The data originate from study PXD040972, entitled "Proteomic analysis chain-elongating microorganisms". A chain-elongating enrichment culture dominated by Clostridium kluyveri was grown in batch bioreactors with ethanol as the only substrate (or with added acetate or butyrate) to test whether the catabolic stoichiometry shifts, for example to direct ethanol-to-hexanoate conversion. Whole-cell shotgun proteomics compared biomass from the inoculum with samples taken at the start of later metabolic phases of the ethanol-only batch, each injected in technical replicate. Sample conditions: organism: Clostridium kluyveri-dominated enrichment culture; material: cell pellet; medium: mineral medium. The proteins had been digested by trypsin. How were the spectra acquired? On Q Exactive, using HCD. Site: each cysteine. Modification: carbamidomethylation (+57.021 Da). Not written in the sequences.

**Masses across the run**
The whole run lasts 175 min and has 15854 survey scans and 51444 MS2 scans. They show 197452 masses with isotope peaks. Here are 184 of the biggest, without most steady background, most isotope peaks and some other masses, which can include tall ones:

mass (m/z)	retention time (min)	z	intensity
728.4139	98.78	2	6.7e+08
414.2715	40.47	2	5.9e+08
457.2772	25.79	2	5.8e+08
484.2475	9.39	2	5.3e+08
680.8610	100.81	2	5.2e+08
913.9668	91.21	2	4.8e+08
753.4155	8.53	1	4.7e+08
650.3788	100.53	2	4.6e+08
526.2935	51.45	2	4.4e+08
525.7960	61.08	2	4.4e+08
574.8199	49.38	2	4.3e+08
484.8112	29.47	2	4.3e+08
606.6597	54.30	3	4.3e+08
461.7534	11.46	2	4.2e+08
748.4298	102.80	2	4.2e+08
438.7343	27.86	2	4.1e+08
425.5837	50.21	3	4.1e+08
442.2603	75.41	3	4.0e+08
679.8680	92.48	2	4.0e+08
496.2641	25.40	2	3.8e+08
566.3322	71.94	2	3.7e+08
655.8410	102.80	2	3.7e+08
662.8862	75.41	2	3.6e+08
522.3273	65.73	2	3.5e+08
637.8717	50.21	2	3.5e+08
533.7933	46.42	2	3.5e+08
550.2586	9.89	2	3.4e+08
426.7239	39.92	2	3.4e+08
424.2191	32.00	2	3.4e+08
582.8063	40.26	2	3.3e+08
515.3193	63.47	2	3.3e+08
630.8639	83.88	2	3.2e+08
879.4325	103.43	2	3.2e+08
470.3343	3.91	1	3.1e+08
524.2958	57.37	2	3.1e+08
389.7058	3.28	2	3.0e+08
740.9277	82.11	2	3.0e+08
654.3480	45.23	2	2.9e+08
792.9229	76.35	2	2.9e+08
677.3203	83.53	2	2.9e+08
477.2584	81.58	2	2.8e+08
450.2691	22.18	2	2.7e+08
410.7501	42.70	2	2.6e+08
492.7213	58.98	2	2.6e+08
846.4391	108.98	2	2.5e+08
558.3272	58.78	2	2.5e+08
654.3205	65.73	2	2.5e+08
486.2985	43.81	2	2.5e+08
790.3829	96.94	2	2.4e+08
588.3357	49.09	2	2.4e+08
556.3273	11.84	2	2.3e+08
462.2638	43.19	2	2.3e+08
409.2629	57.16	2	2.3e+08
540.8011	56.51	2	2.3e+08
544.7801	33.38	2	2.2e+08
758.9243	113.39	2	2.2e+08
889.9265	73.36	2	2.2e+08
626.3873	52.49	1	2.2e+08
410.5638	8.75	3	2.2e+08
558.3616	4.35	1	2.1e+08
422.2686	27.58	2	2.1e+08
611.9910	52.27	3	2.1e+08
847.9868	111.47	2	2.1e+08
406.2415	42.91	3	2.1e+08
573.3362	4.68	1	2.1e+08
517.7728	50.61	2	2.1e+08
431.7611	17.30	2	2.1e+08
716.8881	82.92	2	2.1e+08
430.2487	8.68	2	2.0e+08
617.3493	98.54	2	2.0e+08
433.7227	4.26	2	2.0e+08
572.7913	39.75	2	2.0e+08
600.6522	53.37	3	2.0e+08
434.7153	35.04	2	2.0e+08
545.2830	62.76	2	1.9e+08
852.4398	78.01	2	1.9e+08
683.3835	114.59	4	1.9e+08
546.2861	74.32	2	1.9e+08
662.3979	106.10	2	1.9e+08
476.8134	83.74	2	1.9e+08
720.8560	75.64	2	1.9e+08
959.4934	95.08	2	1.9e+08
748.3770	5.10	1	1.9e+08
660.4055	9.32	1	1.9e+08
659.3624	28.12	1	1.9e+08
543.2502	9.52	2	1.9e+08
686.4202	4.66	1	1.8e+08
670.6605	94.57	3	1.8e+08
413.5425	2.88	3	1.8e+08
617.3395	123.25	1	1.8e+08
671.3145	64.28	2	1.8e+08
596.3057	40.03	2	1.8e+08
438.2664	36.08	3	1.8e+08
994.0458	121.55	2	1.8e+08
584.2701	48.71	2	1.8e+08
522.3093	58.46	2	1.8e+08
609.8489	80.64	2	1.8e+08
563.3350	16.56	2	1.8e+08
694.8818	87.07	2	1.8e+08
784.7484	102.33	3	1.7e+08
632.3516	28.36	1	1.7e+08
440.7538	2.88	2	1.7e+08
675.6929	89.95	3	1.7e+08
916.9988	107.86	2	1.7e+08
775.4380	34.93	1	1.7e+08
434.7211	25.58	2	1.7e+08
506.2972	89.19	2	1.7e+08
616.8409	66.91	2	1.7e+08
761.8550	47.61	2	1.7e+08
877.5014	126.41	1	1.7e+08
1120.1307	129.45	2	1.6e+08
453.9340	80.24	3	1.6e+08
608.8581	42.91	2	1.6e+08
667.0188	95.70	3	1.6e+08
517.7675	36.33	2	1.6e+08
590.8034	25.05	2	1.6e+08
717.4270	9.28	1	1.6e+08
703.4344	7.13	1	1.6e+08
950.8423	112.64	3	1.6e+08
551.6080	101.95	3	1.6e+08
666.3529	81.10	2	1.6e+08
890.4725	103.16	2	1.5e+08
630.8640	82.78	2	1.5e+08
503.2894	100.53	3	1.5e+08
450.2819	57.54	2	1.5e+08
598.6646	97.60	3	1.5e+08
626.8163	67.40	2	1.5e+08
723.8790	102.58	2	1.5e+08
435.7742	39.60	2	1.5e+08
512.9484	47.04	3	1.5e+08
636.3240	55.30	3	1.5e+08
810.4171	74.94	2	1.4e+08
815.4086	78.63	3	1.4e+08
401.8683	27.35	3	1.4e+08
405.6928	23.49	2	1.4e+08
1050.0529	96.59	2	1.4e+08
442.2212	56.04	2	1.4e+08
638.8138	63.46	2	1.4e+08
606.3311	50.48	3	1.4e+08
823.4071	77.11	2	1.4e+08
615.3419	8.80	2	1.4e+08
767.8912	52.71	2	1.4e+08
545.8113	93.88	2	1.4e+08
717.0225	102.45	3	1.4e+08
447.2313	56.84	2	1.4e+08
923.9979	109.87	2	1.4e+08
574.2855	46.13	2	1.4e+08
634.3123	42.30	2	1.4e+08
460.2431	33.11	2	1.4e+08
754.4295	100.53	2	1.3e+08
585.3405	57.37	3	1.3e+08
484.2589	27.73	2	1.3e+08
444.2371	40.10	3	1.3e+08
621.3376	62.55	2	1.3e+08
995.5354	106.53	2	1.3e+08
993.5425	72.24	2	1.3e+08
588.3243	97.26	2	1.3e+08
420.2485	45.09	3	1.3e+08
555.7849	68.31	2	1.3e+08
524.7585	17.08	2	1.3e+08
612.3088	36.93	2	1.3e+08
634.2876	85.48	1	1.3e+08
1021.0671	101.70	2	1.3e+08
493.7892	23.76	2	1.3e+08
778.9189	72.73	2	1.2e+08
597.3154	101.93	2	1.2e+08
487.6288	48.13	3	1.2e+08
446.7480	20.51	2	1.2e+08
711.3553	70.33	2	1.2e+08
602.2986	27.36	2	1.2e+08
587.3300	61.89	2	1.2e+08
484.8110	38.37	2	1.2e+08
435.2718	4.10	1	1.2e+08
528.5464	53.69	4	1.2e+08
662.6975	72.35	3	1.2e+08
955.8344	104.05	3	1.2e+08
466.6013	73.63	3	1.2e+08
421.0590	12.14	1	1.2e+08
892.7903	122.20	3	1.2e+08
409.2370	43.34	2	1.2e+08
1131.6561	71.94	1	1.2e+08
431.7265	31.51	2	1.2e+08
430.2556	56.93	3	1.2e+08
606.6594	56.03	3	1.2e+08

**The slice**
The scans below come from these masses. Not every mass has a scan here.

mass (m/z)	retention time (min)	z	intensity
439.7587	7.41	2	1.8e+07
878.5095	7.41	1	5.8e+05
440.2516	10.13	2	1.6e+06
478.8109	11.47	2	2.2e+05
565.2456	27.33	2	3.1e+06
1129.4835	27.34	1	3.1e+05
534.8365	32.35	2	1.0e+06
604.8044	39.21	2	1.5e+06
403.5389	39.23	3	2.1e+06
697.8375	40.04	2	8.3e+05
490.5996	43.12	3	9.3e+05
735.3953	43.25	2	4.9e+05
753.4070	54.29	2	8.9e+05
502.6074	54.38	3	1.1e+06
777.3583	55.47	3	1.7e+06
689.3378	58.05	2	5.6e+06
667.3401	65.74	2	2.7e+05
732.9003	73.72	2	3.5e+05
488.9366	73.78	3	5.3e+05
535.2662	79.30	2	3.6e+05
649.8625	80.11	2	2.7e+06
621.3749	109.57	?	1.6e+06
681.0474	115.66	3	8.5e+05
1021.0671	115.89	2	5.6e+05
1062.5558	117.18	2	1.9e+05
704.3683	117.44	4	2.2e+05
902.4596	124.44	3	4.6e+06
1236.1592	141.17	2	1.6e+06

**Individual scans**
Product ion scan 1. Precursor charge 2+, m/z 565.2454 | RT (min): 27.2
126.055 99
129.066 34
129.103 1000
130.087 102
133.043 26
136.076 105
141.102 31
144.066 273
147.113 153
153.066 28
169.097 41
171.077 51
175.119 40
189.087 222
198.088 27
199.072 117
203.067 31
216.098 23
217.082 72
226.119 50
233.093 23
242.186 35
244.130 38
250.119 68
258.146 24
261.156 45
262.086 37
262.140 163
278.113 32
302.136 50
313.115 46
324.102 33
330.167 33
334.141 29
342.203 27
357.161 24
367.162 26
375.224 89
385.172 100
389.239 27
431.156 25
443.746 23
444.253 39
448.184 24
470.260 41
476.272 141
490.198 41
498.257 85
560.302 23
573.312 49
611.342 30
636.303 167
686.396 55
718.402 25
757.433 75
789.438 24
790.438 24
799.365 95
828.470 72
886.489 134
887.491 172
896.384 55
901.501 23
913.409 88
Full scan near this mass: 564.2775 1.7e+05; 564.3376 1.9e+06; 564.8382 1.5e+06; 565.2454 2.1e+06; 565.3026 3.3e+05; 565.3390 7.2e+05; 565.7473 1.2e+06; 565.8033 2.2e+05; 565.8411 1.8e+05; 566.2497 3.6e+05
Sequences that fit:
1. DTNYCTLDK: 99%
Annotation:
129.103,y1-H2O
130.087,y1-NH3
133.043,immonium C(cam)
136.076,immonium Y
147.113,y1
189.087,a2
199.072,b2-H2O
217.082,b2
244.130,y2-H2O
262.140,y2
313.115,b3-H2O
330.167,int. TLD
375.224,y3
476.272,y4
490.198,int. CTLD
636.303,y5
799.365,y6
896.384,y7-NH3
913.409,y7

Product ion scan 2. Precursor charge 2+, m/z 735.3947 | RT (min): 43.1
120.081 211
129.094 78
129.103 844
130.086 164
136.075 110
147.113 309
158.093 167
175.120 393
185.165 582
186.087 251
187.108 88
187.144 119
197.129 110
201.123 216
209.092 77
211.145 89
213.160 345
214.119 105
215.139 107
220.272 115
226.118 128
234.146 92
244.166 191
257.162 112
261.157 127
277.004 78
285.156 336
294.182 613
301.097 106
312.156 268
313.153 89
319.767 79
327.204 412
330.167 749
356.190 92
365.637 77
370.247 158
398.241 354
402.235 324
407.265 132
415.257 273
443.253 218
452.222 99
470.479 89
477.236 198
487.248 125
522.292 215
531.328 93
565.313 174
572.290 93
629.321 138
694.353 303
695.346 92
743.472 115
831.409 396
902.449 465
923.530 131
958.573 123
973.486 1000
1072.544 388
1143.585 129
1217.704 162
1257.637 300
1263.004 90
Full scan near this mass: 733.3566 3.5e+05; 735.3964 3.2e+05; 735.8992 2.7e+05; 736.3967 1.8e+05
Sequences that fit:
1. IVNAVAAHEIYNR: 99%
Annotation:
136.075,immonium Y
158.093,y1-NH3
175.120,y1
185.165,a2
186.087,int. NA
213.160,b2
214.119,int. VN
285.156,int. VNA
327.204,b3
356.190,int. NAVA
370.247,a4
398.241,b4
452.222,y3
487.248,y8^2+
565.313,y4
572.290,y10^2+
629.321,y11^2+
694.353,y5
831.409,y6
902.449,y7
973.486,y8
1072.544,y9
1143.585,y10
1257.637,y11

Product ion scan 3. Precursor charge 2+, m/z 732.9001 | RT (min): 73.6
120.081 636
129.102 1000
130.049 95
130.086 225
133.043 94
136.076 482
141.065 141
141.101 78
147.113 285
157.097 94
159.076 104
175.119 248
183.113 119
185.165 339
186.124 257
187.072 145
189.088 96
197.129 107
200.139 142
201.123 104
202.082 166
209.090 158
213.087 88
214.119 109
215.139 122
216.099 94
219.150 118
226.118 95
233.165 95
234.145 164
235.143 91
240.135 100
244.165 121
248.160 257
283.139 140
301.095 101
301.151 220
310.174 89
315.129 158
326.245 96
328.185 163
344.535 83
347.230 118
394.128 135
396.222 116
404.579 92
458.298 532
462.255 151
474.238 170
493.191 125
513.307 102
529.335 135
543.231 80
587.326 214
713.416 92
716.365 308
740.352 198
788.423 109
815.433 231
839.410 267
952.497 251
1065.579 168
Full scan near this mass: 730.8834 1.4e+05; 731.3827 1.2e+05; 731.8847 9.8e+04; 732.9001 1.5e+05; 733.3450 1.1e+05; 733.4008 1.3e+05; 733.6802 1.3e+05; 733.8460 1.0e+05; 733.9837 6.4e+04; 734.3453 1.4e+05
Sequences that fit:
1. GKDVLIVYDDLSK: 99%
Annotation:
129.102,y1-H2O
130.086,y1-NH3
136.076,immonium Y
147.113,y1
186.124,b2
234.145,y2
283.139,b3-H2O
301.151,b3
326.245,int. VLI
328.185,int. DVL
347.230,y3
462.255,y4
493.191,int. VYDD
513.307,b5
740.352,y6
839.410,y7
952.497,y8
1065.579,y9

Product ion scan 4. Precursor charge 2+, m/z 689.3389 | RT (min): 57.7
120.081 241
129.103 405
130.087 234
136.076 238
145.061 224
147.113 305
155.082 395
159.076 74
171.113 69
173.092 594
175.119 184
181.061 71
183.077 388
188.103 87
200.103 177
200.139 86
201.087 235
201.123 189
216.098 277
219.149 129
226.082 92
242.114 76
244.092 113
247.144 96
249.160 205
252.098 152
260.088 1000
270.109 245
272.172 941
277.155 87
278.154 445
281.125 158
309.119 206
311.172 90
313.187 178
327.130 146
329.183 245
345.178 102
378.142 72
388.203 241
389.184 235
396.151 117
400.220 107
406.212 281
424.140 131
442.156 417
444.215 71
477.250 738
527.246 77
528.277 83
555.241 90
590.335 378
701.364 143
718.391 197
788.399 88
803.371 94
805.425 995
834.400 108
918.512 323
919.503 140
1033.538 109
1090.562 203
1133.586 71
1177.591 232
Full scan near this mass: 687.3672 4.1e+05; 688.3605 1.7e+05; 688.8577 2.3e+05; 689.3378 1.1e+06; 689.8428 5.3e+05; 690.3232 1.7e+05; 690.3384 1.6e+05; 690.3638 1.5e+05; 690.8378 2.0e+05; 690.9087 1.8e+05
Sequences that fit:
1. EASGDISQIAQMK: 99%
Annotation:
129.103,y1-H2O
130.087,y1-NH3
145.061,int. SG
147.113,y1
159.076,int. AS
173.092,a2
183.077,b2-H2O
188.103,int. SQ-CO
200.103,int. AQ
201.087,b2
201.123,int. IS
216.098,int. SQ
260.088,int. SGD
270.109,b3-H2O
278.154,y2
311.172,int. ISQ-H2O
313.187,int. QIA
327.130,b4-H2O
329.183,int. ISQ
388.203,y3-H2O
389.184,y3-NH3
400.220,int. SQIA
406.212,y3
442.156,b5-H2O
477.250,y4
555.241,b6-H2O
590.335,y5
701.364,y6-NH3
718.391,y6
788.399,y7-NH3
805.425,y7
918.512,y8
1033.538,y9
1090.562,y10
1177.591,y11

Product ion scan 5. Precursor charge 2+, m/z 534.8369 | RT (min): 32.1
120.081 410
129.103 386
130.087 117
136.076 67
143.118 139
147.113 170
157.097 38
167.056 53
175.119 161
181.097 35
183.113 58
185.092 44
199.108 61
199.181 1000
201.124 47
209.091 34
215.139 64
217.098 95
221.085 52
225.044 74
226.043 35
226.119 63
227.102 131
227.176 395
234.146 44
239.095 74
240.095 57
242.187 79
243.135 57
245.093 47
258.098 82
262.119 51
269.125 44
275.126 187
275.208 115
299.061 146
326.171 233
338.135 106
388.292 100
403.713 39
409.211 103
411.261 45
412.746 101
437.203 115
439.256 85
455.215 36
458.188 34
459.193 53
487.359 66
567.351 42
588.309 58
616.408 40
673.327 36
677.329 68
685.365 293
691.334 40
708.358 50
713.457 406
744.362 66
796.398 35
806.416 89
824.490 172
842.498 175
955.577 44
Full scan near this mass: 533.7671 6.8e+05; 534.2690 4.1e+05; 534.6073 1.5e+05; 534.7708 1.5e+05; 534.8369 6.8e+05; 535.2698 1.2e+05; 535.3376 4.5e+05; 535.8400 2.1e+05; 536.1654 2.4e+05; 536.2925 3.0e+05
Sequences that fit:
1. LIEPEVIKK: 99%
Annotation:
129.103,y1-H2O
130.087,y1-NH3
147.113,y1
199.181,a2
227.176,b2
275.208,y2
326.171,int. PEV
388.292,y3
412.746,y7-H2O^2+
439.256,int. PEVI
455.215,int. EPEV
487.359,y4
567.351,int. PEVIK
616.408,y5
713.457,y6
824.490,y7-H2O
842.498,y7
955.577,y8

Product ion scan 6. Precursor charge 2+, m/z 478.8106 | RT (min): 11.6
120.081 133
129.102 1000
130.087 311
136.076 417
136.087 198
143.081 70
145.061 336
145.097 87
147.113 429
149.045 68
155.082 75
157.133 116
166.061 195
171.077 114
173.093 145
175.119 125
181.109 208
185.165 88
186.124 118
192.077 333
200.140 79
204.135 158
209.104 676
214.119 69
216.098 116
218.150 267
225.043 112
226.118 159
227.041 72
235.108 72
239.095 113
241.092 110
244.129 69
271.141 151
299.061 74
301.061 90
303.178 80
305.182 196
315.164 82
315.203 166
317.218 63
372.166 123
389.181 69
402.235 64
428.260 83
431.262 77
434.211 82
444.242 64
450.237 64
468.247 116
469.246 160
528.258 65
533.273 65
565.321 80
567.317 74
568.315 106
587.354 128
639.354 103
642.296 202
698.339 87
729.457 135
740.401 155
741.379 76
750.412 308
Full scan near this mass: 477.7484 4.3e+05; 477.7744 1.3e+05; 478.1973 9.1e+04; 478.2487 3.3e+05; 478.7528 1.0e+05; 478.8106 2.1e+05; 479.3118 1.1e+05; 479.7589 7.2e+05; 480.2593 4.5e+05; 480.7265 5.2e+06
Sequences that fit:
1. KVIITSPAK: 90%
Annotation:
129.102,y1-H2O
130.087,y1-NH3
147.113,y1
200.140,y2-H2O
218.150,y2
315.203,y3
402.235,y4
729.457,y7

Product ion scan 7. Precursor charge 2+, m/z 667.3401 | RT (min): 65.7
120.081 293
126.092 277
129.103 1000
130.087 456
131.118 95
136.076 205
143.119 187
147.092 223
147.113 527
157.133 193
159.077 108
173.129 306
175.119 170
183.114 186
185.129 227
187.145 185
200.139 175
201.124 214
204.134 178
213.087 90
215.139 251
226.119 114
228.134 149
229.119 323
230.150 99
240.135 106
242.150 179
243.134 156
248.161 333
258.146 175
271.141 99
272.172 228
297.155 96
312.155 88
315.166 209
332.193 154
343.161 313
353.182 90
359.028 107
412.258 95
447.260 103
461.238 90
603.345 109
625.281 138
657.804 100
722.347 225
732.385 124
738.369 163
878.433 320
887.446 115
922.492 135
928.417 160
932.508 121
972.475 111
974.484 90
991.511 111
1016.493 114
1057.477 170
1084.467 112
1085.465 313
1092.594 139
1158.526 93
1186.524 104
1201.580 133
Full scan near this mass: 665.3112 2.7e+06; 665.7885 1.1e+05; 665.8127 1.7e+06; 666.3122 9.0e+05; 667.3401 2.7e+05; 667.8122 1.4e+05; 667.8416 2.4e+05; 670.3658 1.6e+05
Sequences that fit:
1. LDNLGVNFENAK: 99%
Annotation:
120.081,immonium F
129.103,y1-H2O
130.087,y1-NH3
147.113,y1
200.139,y2-H2O
201.124,a2
229.119,b2
271.141,int. GVN
315.166,a3
332.193,y3
343.161,b3
461.238,y4
722.347,y6
878.433,y8

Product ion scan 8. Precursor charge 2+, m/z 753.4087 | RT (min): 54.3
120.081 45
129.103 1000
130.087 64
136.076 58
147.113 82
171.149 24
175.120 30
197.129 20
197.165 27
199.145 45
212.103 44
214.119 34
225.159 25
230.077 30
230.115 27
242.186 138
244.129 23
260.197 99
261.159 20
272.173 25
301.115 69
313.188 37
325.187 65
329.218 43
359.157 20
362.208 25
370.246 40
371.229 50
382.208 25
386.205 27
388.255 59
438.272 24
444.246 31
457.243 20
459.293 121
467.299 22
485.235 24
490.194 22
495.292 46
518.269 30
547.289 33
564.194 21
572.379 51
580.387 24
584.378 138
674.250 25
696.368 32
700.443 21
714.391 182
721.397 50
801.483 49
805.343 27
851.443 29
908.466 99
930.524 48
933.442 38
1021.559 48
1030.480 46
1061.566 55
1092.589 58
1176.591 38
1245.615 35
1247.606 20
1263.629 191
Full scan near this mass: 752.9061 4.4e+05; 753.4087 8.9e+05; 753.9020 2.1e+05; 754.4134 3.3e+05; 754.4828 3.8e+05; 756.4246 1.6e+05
Sequences that fit:
1. LKSDMETQIAQLK via the M+1 peak: 99%
Annotation:
129.103,y1-H2O
130.087,y1-NH3
147.113,y1
225.159,b2-NH3
242.186,b2
260.197,y2
313.188,int. QIA
329.218,b3
359.157,int. ETQ
370.246,y3-H2O
371.229,y3-NH3
388.255,y3
444.246,b4
459.293,y4
490.194,int. METQ
572.379,y5
696.368,y12^2+
801.483,y7
930.524,y8
933.442,b8
1061.566,y9
1176.591,y10
1245.615,b11
1263.629,y11

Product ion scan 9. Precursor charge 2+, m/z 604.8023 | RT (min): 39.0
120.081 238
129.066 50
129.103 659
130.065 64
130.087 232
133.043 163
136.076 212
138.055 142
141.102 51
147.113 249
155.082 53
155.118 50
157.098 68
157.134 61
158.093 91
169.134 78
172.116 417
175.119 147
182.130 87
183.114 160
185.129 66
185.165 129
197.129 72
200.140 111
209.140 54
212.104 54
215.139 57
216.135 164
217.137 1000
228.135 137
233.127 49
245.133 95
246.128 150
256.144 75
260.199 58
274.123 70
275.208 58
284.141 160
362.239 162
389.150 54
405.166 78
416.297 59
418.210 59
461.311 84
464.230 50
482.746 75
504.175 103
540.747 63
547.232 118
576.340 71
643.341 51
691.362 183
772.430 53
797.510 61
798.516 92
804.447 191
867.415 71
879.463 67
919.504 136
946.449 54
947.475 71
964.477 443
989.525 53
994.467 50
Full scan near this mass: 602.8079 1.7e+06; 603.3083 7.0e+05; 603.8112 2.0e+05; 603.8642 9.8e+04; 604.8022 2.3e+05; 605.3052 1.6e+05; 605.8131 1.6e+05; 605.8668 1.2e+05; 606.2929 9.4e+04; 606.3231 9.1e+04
Sequences that fit:
1. MICLDDVSKK: 99%
Annotation:
129.103,y1-H2O
130.087,y1-NH3
133.043,immonium C(cam)
147.113,y1
217.137,a2
245.133,b2
275.208,y2
362.239,y3
389.150,int. CLD
405.166,b3
461.311,y4
482.746,y8^2+
504.175,int. CLDD
576.340,y5
691.362,y6
804.447,y7
964.477,y8

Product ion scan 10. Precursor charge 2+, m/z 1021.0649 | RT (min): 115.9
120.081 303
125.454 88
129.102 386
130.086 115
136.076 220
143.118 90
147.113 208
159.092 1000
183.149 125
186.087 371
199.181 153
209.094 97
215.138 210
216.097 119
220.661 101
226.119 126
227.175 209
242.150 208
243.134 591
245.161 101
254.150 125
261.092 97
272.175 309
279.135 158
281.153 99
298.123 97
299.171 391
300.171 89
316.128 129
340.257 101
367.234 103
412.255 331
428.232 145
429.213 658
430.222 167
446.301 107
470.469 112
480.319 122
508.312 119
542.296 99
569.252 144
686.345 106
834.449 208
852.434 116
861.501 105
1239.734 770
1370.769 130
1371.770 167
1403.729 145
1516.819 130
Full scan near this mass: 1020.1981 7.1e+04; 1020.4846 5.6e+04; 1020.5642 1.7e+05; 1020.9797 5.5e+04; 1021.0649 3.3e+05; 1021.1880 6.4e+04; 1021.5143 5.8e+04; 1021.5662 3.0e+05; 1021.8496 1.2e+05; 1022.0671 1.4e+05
Sequences that fit:
1. IEWIQMPDVEQVLALKK via the M+1 peak: 90%
2. GQILLLANNNESSIQSVIK: 5%
More than one sequence is compatible with the scan.
Annotation (best match):
129.102,y1-H2O
130.086,y1-NH3
147.113,y1
159.092,immonium W
215.138,a2
243.134,b2
412.255,int. QVLA
429.213,b3
542.296,b4
569.252,int. PDVEQ
1239.734,y11
1370.769,y12
1371.770,y12 13C

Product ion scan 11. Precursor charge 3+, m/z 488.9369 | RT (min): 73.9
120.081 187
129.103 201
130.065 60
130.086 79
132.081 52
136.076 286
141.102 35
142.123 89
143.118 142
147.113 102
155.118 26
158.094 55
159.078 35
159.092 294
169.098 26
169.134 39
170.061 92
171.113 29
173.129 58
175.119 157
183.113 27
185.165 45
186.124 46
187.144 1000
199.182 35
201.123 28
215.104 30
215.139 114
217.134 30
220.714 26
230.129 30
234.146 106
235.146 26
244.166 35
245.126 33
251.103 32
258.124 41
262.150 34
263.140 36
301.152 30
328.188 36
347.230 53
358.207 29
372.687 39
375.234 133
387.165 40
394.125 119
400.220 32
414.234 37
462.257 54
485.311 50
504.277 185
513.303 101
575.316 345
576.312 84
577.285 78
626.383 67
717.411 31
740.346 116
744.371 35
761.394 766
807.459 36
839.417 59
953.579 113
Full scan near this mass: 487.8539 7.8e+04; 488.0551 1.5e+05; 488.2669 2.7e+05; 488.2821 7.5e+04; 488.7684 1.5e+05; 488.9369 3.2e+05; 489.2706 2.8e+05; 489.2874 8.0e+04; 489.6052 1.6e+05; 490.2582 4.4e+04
Same neutral mass as scan 3, at another charge and at about the same time. Shared peaks include that scan's b3, b5, y1, y2, y3, y4, y6 and y7.
Sequences that fit:
1. GKDVLIVYDDLSK: 99%
Annotation:
129.103,y1-H2O
130.086,y1-NH3
136.076,immonium Y
147.113,y1
169.098,b2-NH3
186.124,b2
234.146,y2
301.152,b3
347.230,y3
400.220,b4
462.257,y4
485.311,a5
513.303,b5
577.285,y5
626.383,b6
740.346,y6
839.417,y7

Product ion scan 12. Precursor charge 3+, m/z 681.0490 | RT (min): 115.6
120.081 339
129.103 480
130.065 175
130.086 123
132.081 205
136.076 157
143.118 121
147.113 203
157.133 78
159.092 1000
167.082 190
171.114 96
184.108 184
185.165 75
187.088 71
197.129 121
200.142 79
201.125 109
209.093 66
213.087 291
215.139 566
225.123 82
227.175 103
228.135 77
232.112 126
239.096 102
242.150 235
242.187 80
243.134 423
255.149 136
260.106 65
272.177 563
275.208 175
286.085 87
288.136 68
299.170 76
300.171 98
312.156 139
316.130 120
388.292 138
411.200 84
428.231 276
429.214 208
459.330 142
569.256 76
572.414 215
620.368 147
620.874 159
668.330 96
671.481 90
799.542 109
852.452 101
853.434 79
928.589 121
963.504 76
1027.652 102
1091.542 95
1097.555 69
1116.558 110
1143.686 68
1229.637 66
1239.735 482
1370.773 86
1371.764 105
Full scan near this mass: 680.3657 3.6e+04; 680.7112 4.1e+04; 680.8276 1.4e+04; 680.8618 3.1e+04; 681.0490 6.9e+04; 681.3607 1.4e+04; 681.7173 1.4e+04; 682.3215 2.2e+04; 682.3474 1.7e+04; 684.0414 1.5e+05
Sequences that fit:
1. IEWIQMPDVEQVLALKK via the M+1 peak: 99%
Annotation:
129.103,y1-H2O
130.086,y1-NH3
147.113,y1
159.092,immonium W
213.087,int. PD
215.139,a2
225.123,b2-H2O
228.135,int. QV
232.112,int. QM-CO
242.150,int. IQ
242.187,int. LK
243.134,b2
260.106,int. QM
272.177,int. WI-CO
275.208,y2
288.136,int. EW-CO
300.171,int. WI
312.156,int. PDV
316.130,int. EW
388.292,y3
411.200,b3-H2O
428.231,int. WIQ
429.214,b3
459.330,y4
569.256,int. PDVEQ
572.414,y5
620.368,y11^2+
620.874,y11^2+ 13C
668.330,int. PDVEQV
671.481,y6
799.542,y7
928.589,y8
1027.652,y9
1239.735,y11
1370.773,y12

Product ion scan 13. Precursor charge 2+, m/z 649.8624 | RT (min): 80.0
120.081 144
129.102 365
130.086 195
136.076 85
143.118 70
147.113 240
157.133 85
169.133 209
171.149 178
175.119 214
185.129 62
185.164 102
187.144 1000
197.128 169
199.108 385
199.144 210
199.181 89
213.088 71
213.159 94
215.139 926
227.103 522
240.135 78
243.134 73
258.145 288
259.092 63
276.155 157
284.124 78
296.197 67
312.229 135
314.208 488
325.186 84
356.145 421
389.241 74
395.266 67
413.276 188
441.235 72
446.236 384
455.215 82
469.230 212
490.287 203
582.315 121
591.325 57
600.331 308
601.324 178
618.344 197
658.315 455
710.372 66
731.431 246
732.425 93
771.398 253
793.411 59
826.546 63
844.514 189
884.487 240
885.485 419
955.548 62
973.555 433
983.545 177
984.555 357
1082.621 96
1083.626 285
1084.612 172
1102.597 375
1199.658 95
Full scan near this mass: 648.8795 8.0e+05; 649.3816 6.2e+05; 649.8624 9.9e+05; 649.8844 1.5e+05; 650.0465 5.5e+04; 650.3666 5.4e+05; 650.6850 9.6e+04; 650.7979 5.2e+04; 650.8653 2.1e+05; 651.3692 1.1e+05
Sequences that fit:
1. VPEELLQTIEK: 99%
Annotation:
129.102,y1-H2O
130.086,y1-NH3
147.113,y1
169.133,a2
197.128,b2
258.145,y2-H2O
276.155,y2
356.145,int. PEE
389.241,y3
455.215,b4
469.230,int. PEEL
490.287,y4
582.315,int. PEELL
591.325,y10-H2O^2+
600.331,y10^2+
601.324,y5-NH3
618.344,y5
710.372,int. PEELLQ
731.431,y6
844.514,y7
955.548,y8-H2O
973.555,y8
1102.597,y9
1199.658,y10
Apparently also in the isolation window: TIVVILPDAAER (2+), giving y1 175.119, b2 215.139, b3 314.208, b4 413.276, y4 446.236, y6 658.315, y7 771.398, y8 884.487, y10 1082.621

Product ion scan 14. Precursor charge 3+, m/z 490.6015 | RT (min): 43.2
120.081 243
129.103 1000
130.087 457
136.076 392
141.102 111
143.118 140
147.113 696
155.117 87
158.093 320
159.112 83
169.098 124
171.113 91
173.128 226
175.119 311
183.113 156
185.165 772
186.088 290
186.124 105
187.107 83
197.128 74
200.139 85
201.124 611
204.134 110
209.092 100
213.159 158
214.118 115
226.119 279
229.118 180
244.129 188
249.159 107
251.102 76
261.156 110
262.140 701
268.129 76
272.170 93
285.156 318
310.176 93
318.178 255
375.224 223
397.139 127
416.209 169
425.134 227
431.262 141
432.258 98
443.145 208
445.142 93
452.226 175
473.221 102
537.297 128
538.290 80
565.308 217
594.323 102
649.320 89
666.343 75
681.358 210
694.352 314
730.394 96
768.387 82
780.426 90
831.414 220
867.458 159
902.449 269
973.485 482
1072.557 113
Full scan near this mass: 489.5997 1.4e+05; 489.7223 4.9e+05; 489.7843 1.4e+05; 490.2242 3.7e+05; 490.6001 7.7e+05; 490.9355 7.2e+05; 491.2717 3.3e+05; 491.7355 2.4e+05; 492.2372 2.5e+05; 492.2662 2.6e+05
The same neutral mass as scan 2, at another charge and at about the same time. Recurring here: that scan's y1, y3, y4, y5, y6, y7, y8 and y9.
Sequences that fit:
1. IVNAVAAHEIYNR: 99%
Annotation:
136.076,immonium Y
158.093,y1-NH3
175.119,y1
185.165,a2
213.159,b2
285.156,int. VNA
310.176,b3-NH3
416.209,y6^2+
452.226,y3
565.308,y4
694.352,y5
831.414,y6
902.449,y7
973.485,y8
1072.557,y9

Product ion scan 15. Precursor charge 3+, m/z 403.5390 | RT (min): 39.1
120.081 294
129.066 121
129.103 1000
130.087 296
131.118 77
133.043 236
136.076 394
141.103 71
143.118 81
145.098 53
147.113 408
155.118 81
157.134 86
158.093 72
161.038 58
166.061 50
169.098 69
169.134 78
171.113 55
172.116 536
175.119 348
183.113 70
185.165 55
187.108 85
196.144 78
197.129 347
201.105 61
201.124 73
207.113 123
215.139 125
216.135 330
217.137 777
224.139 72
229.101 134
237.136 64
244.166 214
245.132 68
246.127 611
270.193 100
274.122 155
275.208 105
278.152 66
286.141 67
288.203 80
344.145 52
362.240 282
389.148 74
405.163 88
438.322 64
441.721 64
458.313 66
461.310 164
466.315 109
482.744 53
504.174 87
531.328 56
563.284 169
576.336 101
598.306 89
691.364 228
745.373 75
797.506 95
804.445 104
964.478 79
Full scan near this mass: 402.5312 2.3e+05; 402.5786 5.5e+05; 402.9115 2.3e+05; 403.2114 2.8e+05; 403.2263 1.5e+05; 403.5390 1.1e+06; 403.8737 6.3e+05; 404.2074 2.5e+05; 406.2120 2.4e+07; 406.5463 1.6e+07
Same neutral mass as scan 9, at another charge and at about the same time. The peaks in common include that scan's y2, y3, y4, y5, y6, y7, y8 and y8^2+.
Sequences that fit:
1. MICLDDVSKK: 99%
Annotation:
129.103,y1-H2O
130.087,y1-NH3
133.043,immonium C(cam)
147.113,y1
217.137,a2
245.132,b2
275.208,y2
344.145,int. LDD
362.240,y3
389.148,int. CLD
405.163,b3
461.310,y4
482.744,y8^2+
504.174,int. CLDD
576.336,y5
691.364,y6
804.445,y7
964.478,y8

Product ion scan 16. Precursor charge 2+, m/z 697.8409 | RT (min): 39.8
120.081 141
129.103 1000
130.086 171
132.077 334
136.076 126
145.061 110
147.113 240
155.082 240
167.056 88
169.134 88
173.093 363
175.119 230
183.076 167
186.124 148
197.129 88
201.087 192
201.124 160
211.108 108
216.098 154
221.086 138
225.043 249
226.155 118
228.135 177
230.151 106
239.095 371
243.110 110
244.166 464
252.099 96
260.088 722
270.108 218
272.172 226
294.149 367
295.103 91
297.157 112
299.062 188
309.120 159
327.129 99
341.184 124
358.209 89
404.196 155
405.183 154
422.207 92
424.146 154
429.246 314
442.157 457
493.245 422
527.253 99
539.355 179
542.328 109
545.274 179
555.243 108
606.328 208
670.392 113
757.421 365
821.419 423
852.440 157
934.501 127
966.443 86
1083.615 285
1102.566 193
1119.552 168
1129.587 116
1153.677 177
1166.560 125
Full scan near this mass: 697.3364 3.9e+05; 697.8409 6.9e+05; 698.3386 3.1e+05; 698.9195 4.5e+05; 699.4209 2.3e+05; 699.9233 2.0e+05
Sequences that fit:
1. EASGDISQIAQM[Oxidation]K via the M+1 peak: 99%
Annotation:
129.103,y1-H2O
130.086,y1-NH3
147.113,y1
173.093,a2
183.076,b2-H2O
201.087,b2
216.098,int. ASG
230.151,y2-CH4SO
260.088,int. SGD
270.108,b3-H2O
294.149,y2
327.129,b4-H2O
358.209,y3-CH4SO
404.196,y3-H2O
405.183,y3-NH3
422.207,y3
429.246,y4-CH4SO
442.157,b5-H2O
493.245,y4
542.328,y5-CH4SO
555.243,b6-H2O
606.328,y5
670.392,y6-CH4SO
757.421,y7-CH4SO
821.419,y7
934.501,y8
1129.587,y11-CH4SO

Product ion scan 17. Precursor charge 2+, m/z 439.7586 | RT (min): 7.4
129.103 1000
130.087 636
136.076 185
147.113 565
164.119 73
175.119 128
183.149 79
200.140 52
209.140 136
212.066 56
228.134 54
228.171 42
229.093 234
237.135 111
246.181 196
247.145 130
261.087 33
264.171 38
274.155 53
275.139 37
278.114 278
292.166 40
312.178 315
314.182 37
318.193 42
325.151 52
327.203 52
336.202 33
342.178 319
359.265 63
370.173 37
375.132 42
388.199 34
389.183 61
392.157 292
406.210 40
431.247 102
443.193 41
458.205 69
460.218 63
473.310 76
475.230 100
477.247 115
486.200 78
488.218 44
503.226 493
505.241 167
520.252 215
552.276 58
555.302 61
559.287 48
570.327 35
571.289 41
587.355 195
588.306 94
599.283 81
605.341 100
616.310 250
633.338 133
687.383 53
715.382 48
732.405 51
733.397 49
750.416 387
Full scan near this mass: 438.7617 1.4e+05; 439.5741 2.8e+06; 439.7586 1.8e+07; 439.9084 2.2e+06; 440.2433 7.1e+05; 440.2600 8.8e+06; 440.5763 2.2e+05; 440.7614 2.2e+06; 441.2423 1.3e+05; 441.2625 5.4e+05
Sequences that fit:
1. KYNNLVK: 99%
Annotation:
129.103,y1-H2O
130.087,y1-NH3
136.076,immonium Y
147.113,y1
200.140,int. NL-CO
228.134,int. NL
228.171,y2-H2O
229.093,int. NN
246.181,y2
264.171,a2
274.155,b2-H2O
275.139,b2-NH3
278.114,int. YN
292.166,b2
327.203,int. NLV
342.178,int. NNL
359.265,y3
388.199,b3-H2O
389.183,b3-NH3
392.157,int. YNN
406.210,b3
431.247,parent-NH3^2+
473.310,y4
503.226,b4-NH3
505.241,int. YNNL
520.252,b4
570.327,y5-NH3
587.355,y5
605.341,a5
616.310,b5-NH3
633.338,b5
715.382,b6-NH3
732.405,b6
750.416,y6

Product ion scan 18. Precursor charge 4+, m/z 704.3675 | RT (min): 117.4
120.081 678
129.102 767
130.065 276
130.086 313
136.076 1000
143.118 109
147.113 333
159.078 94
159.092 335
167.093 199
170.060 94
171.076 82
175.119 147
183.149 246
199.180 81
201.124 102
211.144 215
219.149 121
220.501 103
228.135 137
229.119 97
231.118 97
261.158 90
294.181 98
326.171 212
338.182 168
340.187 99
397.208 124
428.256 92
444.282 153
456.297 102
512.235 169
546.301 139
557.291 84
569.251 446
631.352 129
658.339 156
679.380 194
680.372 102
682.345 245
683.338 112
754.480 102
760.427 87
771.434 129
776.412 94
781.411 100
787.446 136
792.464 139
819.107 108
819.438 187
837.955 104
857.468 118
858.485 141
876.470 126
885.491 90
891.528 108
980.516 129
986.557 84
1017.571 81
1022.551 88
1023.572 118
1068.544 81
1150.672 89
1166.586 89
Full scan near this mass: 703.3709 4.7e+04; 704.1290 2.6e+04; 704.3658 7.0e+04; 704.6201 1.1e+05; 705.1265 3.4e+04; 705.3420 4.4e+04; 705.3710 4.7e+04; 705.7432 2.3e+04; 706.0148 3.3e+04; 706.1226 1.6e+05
Sequences that fit:
1. DAKITEIYEGTSQ[Deamidated]VQKMVISANLFK: 45%
2. DAKITEIYEGTSQVQ[Deamidated]KMVISANLFK: 45%
Annotation (best match):
120.081,immonium F
129.102,y1-H2O
130.086,y1-NH3
136.076,immonium Y
147.113,y1
159.078,a2
261.158,y4^2+
294.181,y2
340.187,y6^2+
428.256,b4
631.352,y11-NH3^2+
658.339,b6
679.380,y6
771.434,b7
792.464,y7
876.470,y16^2+
891.528,y8
1022.551,y9
1068.544,b19^2+
1150.672,y10

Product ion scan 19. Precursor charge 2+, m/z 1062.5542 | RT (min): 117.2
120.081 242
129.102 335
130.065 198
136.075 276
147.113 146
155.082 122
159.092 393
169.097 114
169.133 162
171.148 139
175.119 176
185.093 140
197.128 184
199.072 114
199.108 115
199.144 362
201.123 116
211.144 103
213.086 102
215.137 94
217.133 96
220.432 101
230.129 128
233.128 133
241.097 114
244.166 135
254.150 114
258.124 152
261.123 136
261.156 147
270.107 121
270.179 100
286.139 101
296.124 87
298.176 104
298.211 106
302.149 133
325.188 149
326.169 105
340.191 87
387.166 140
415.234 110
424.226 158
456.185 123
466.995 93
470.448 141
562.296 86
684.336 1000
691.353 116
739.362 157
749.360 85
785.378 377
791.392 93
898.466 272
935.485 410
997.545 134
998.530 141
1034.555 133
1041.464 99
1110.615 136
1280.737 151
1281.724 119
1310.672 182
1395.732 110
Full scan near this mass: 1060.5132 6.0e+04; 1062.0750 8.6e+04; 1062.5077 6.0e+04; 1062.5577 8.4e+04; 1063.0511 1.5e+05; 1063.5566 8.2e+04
Sequences that fit:
1. WAESVGVDGLLVITPYYNK: 99%
Annotation:
129.102,y1-H2O
136.075,immonium Y
147.113,y1
159.092,immonium W
230.129,a2
258.124,b2
261.156,y2
286.139,int. DGL
387.166,b3
424.226,y3
456.185,b4-H2O
684.336,y5
785.378,y6
898.466,y7
997.545,y8
1110.615,y9
1280.737,y11
1395.732,y12

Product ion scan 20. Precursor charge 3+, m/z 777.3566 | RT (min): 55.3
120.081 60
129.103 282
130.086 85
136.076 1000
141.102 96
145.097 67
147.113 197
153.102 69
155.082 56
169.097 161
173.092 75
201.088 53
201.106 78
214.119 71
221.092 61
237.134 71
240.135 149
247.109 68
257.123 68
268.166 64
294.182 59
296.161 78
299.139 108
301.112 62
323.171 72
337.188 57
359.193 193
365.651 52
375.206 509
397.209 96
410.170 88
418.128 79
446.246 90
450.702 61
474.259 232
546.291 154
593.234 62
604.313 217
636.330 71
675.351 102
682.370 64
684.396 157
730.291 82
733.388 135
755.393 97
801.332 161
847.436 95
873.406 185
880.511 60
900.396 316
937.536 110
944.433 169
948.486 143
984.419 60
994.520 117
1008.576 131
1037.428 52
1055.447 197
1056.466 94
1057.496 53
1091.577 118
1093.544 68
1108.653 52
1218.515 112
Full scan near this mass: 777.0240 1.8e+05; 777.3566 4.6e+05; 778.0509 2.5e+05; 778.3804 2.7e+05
Sequences that fit:
1. YGENPHQSAAYYTATAGTAPMK via the M+1 peak: 99%
Annotation:
129.103,y1-H2O
130.086,y1-NH3
136.076,immonium Y
147.113,y1
221.092,b2
301.112,int. GEN
375.206,y3
446.246,y4
604.313,y6
675.351,y7
847.436,y9
948.486,y10
984.419,b9
1055.447,b10
1093.544,y11-H2O
1218.515,b11

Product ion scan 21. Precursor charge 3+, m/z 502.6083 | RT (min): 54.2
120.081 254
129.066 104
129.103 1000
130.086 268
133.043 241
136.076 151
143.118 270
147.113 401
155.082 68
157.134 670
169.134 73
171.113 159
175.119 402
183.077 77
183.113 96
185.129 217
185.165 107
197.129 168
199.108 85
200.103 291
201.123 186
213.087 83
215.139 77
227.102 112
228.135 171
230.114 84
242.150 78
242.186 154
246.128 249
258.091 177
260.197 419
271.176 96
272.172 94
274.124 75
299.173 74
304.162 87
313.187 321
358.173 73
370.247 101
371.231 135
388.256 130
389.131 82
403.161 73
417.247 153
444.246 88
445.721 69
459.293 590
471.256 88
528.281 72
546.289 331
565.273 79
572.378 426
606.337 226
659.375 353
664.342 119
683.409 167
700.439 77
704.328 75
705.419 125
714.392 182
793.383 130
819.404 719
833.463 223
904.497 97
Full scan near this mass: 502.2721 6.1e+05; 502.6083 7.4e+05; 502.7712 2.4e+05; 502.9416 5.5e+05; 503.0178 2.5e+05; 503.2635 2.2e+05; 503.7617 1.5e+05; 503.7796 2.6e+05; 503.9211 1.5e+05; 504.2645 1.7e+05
Sequences that fit:
1. LKSDMETQIAQLK via the M+1 peak: 99%
Annotation:
129.103,y1-H2O
130.086,y1-NH3
147.113,y1
242.186,b2
260.197,y2
313.187,int. QIA
370.247,y3-H2O
371.231,y3-NH3
388.256,y3
444.246,b4
459.293,y4
572.378,y5
683.409,y6-NH3
700.439,y6
704.328,b6

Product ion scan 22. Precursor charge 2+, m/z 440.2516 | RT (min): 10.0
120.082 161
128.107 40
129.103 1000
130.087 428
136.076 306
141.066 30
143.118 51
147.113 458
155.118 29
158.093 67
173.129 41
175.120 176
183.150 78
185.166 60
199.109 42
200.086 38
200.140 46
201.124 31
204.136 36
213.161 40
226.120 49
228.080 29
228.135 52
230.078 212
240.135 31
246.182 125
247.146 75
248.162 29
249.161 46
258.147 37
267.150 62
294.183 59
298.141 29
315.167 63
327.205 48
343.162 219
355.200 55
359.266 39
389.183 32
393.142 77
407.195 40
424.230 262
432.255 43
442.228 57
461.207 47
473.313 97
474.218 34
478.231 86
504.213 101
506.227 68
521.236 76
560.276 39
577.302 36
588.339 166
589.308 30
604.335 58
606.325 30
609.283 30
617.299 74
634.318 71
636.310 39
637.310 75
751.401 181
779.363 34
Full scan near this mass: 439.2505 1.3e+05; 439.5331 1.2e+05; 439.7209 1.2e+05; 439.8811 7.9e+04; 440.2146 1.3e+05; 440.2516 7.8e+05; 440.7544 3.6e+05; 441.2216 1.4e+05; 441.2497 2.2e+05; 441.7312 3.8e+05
Compared with scan 17, the neutral mass is about 0.99 Da heavier. Shared peaks include scan 17's y1, y2, y3 and y4. Moved by the same mass: scan 17's b3 to 407.195, b4 to 521.236, b5 to 634.318, y5 to 588.339, y6 to 751.401.
Sequences that fit:
1. KYN[Deamidated]NLVK: 98%
Annotation:
129.103,y1-H2O
130.087,y1-NH3
136.076,immonium Y
147.113,y1
246.182,y2
327.205,int. NLV
343.162,int. N[Deamidated]NL
359.266,y3
389.183,b3-H2O
393.142,int. YN[Deamidated]N
407.195,b3
442.228,int. N[Deamidated]NLV
473.313,y4
504.213,b4-NH3
506.227,int. YN[Deamidated]NL
521.236,b4
588.339,y5
606.325,a5
617.299,b5-NH3
634.318,b5
751.401,y6

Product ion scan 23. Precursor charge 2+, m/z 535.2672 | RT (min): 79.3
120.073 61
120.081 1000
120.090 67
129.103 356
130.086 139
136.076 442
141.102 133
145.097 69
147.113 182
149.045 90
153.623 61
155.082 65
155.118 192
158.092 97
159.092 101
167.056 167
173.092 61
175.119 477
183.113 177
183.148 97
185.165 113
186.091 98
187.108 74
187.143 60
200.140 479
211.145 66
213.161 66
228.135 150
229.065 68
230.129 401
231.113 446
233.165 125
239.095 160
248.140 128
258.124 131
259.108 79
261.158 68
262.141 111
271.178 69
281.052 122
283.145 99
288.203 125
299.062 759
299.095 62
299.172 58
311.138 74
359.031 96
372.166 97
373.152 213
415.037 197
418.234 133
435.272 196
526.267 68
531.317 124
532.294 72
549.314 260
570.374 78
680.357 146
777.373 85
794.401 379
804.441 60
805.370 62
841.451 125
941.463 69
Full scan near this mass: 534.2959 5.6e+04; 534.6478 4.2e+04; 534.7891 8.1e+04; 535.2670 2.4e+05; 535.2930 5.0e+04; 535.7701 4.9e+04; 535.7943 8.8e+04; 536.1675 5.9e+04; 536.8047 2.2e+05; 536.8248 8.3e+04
Sequences that fit:
1. QFNMNFIR: 99%
Annotation:
120.081,immonium F
158.092,y1-NH3
175.119,y1
248.140,a2
258.124,b2-H2O
259.108,b2-NH3
271.178,y2-NH3
288.203,y2
372.166,b3-H2O
373.152,b3-NH3
435.272,y3
532.294,y4-NH3
549.314,y4
680.357,y5
777.373,y6-NH3
794.401,y6
941.463,y7

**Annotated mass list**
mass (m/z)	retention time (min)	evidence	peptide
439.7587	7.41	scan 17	KYNNLVK
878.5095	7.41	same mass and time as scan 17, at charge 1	KYNNLVK
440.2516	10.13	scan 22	KYN[Deamidated]NLVK
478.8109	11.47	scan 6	KVIITSPAK
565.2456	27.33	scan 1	DTNYCTLDK
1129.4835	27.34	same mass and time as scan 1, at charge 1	DTNYCTLDK
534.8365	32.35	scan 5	LIEPEVIKK
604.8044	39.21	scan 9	MICLDDVSKK
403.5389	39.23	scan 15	MICLDDVSKK
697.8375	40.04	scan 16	EASGDISQIAQM[Oxidation]K via the M+1 peak
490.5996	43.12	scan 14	IVNAVAAHEIYNR
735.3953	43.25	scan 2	IVNAVAAHEIYNR
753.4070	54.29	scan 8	LKSDMETQIAQLK via the M+1 peak
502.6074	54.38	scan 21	LKSDMETQIAQLK via the M+1 peak
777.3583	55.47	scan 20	YGENPHQSAAYYTATAGTAPMK via the M+1 peak
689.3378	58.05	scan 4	EASGDISQIAQMK
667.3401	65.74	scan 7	LDNLGVNFENAK
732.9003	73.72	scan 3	GKDVLIVYDDLSK
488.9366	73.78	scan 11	GKDVLIVYDDLSK
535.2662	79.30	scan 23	QFNMNFIR
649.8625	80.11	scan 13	VPEELLQTIEK
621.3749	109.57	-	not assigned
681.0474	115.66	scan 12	IEWIQMPDVEQVLALKK via the M+1 peak
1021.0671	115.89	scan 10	IEWIQMPDVEQVLALKK via the M+1 peak
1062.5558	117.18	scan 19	WAESVGVDGLLVITPYYNK
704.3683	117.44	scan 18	DAKITEIYEGTSQ[Deamidated]VQKMVISANLFK (uncertain)
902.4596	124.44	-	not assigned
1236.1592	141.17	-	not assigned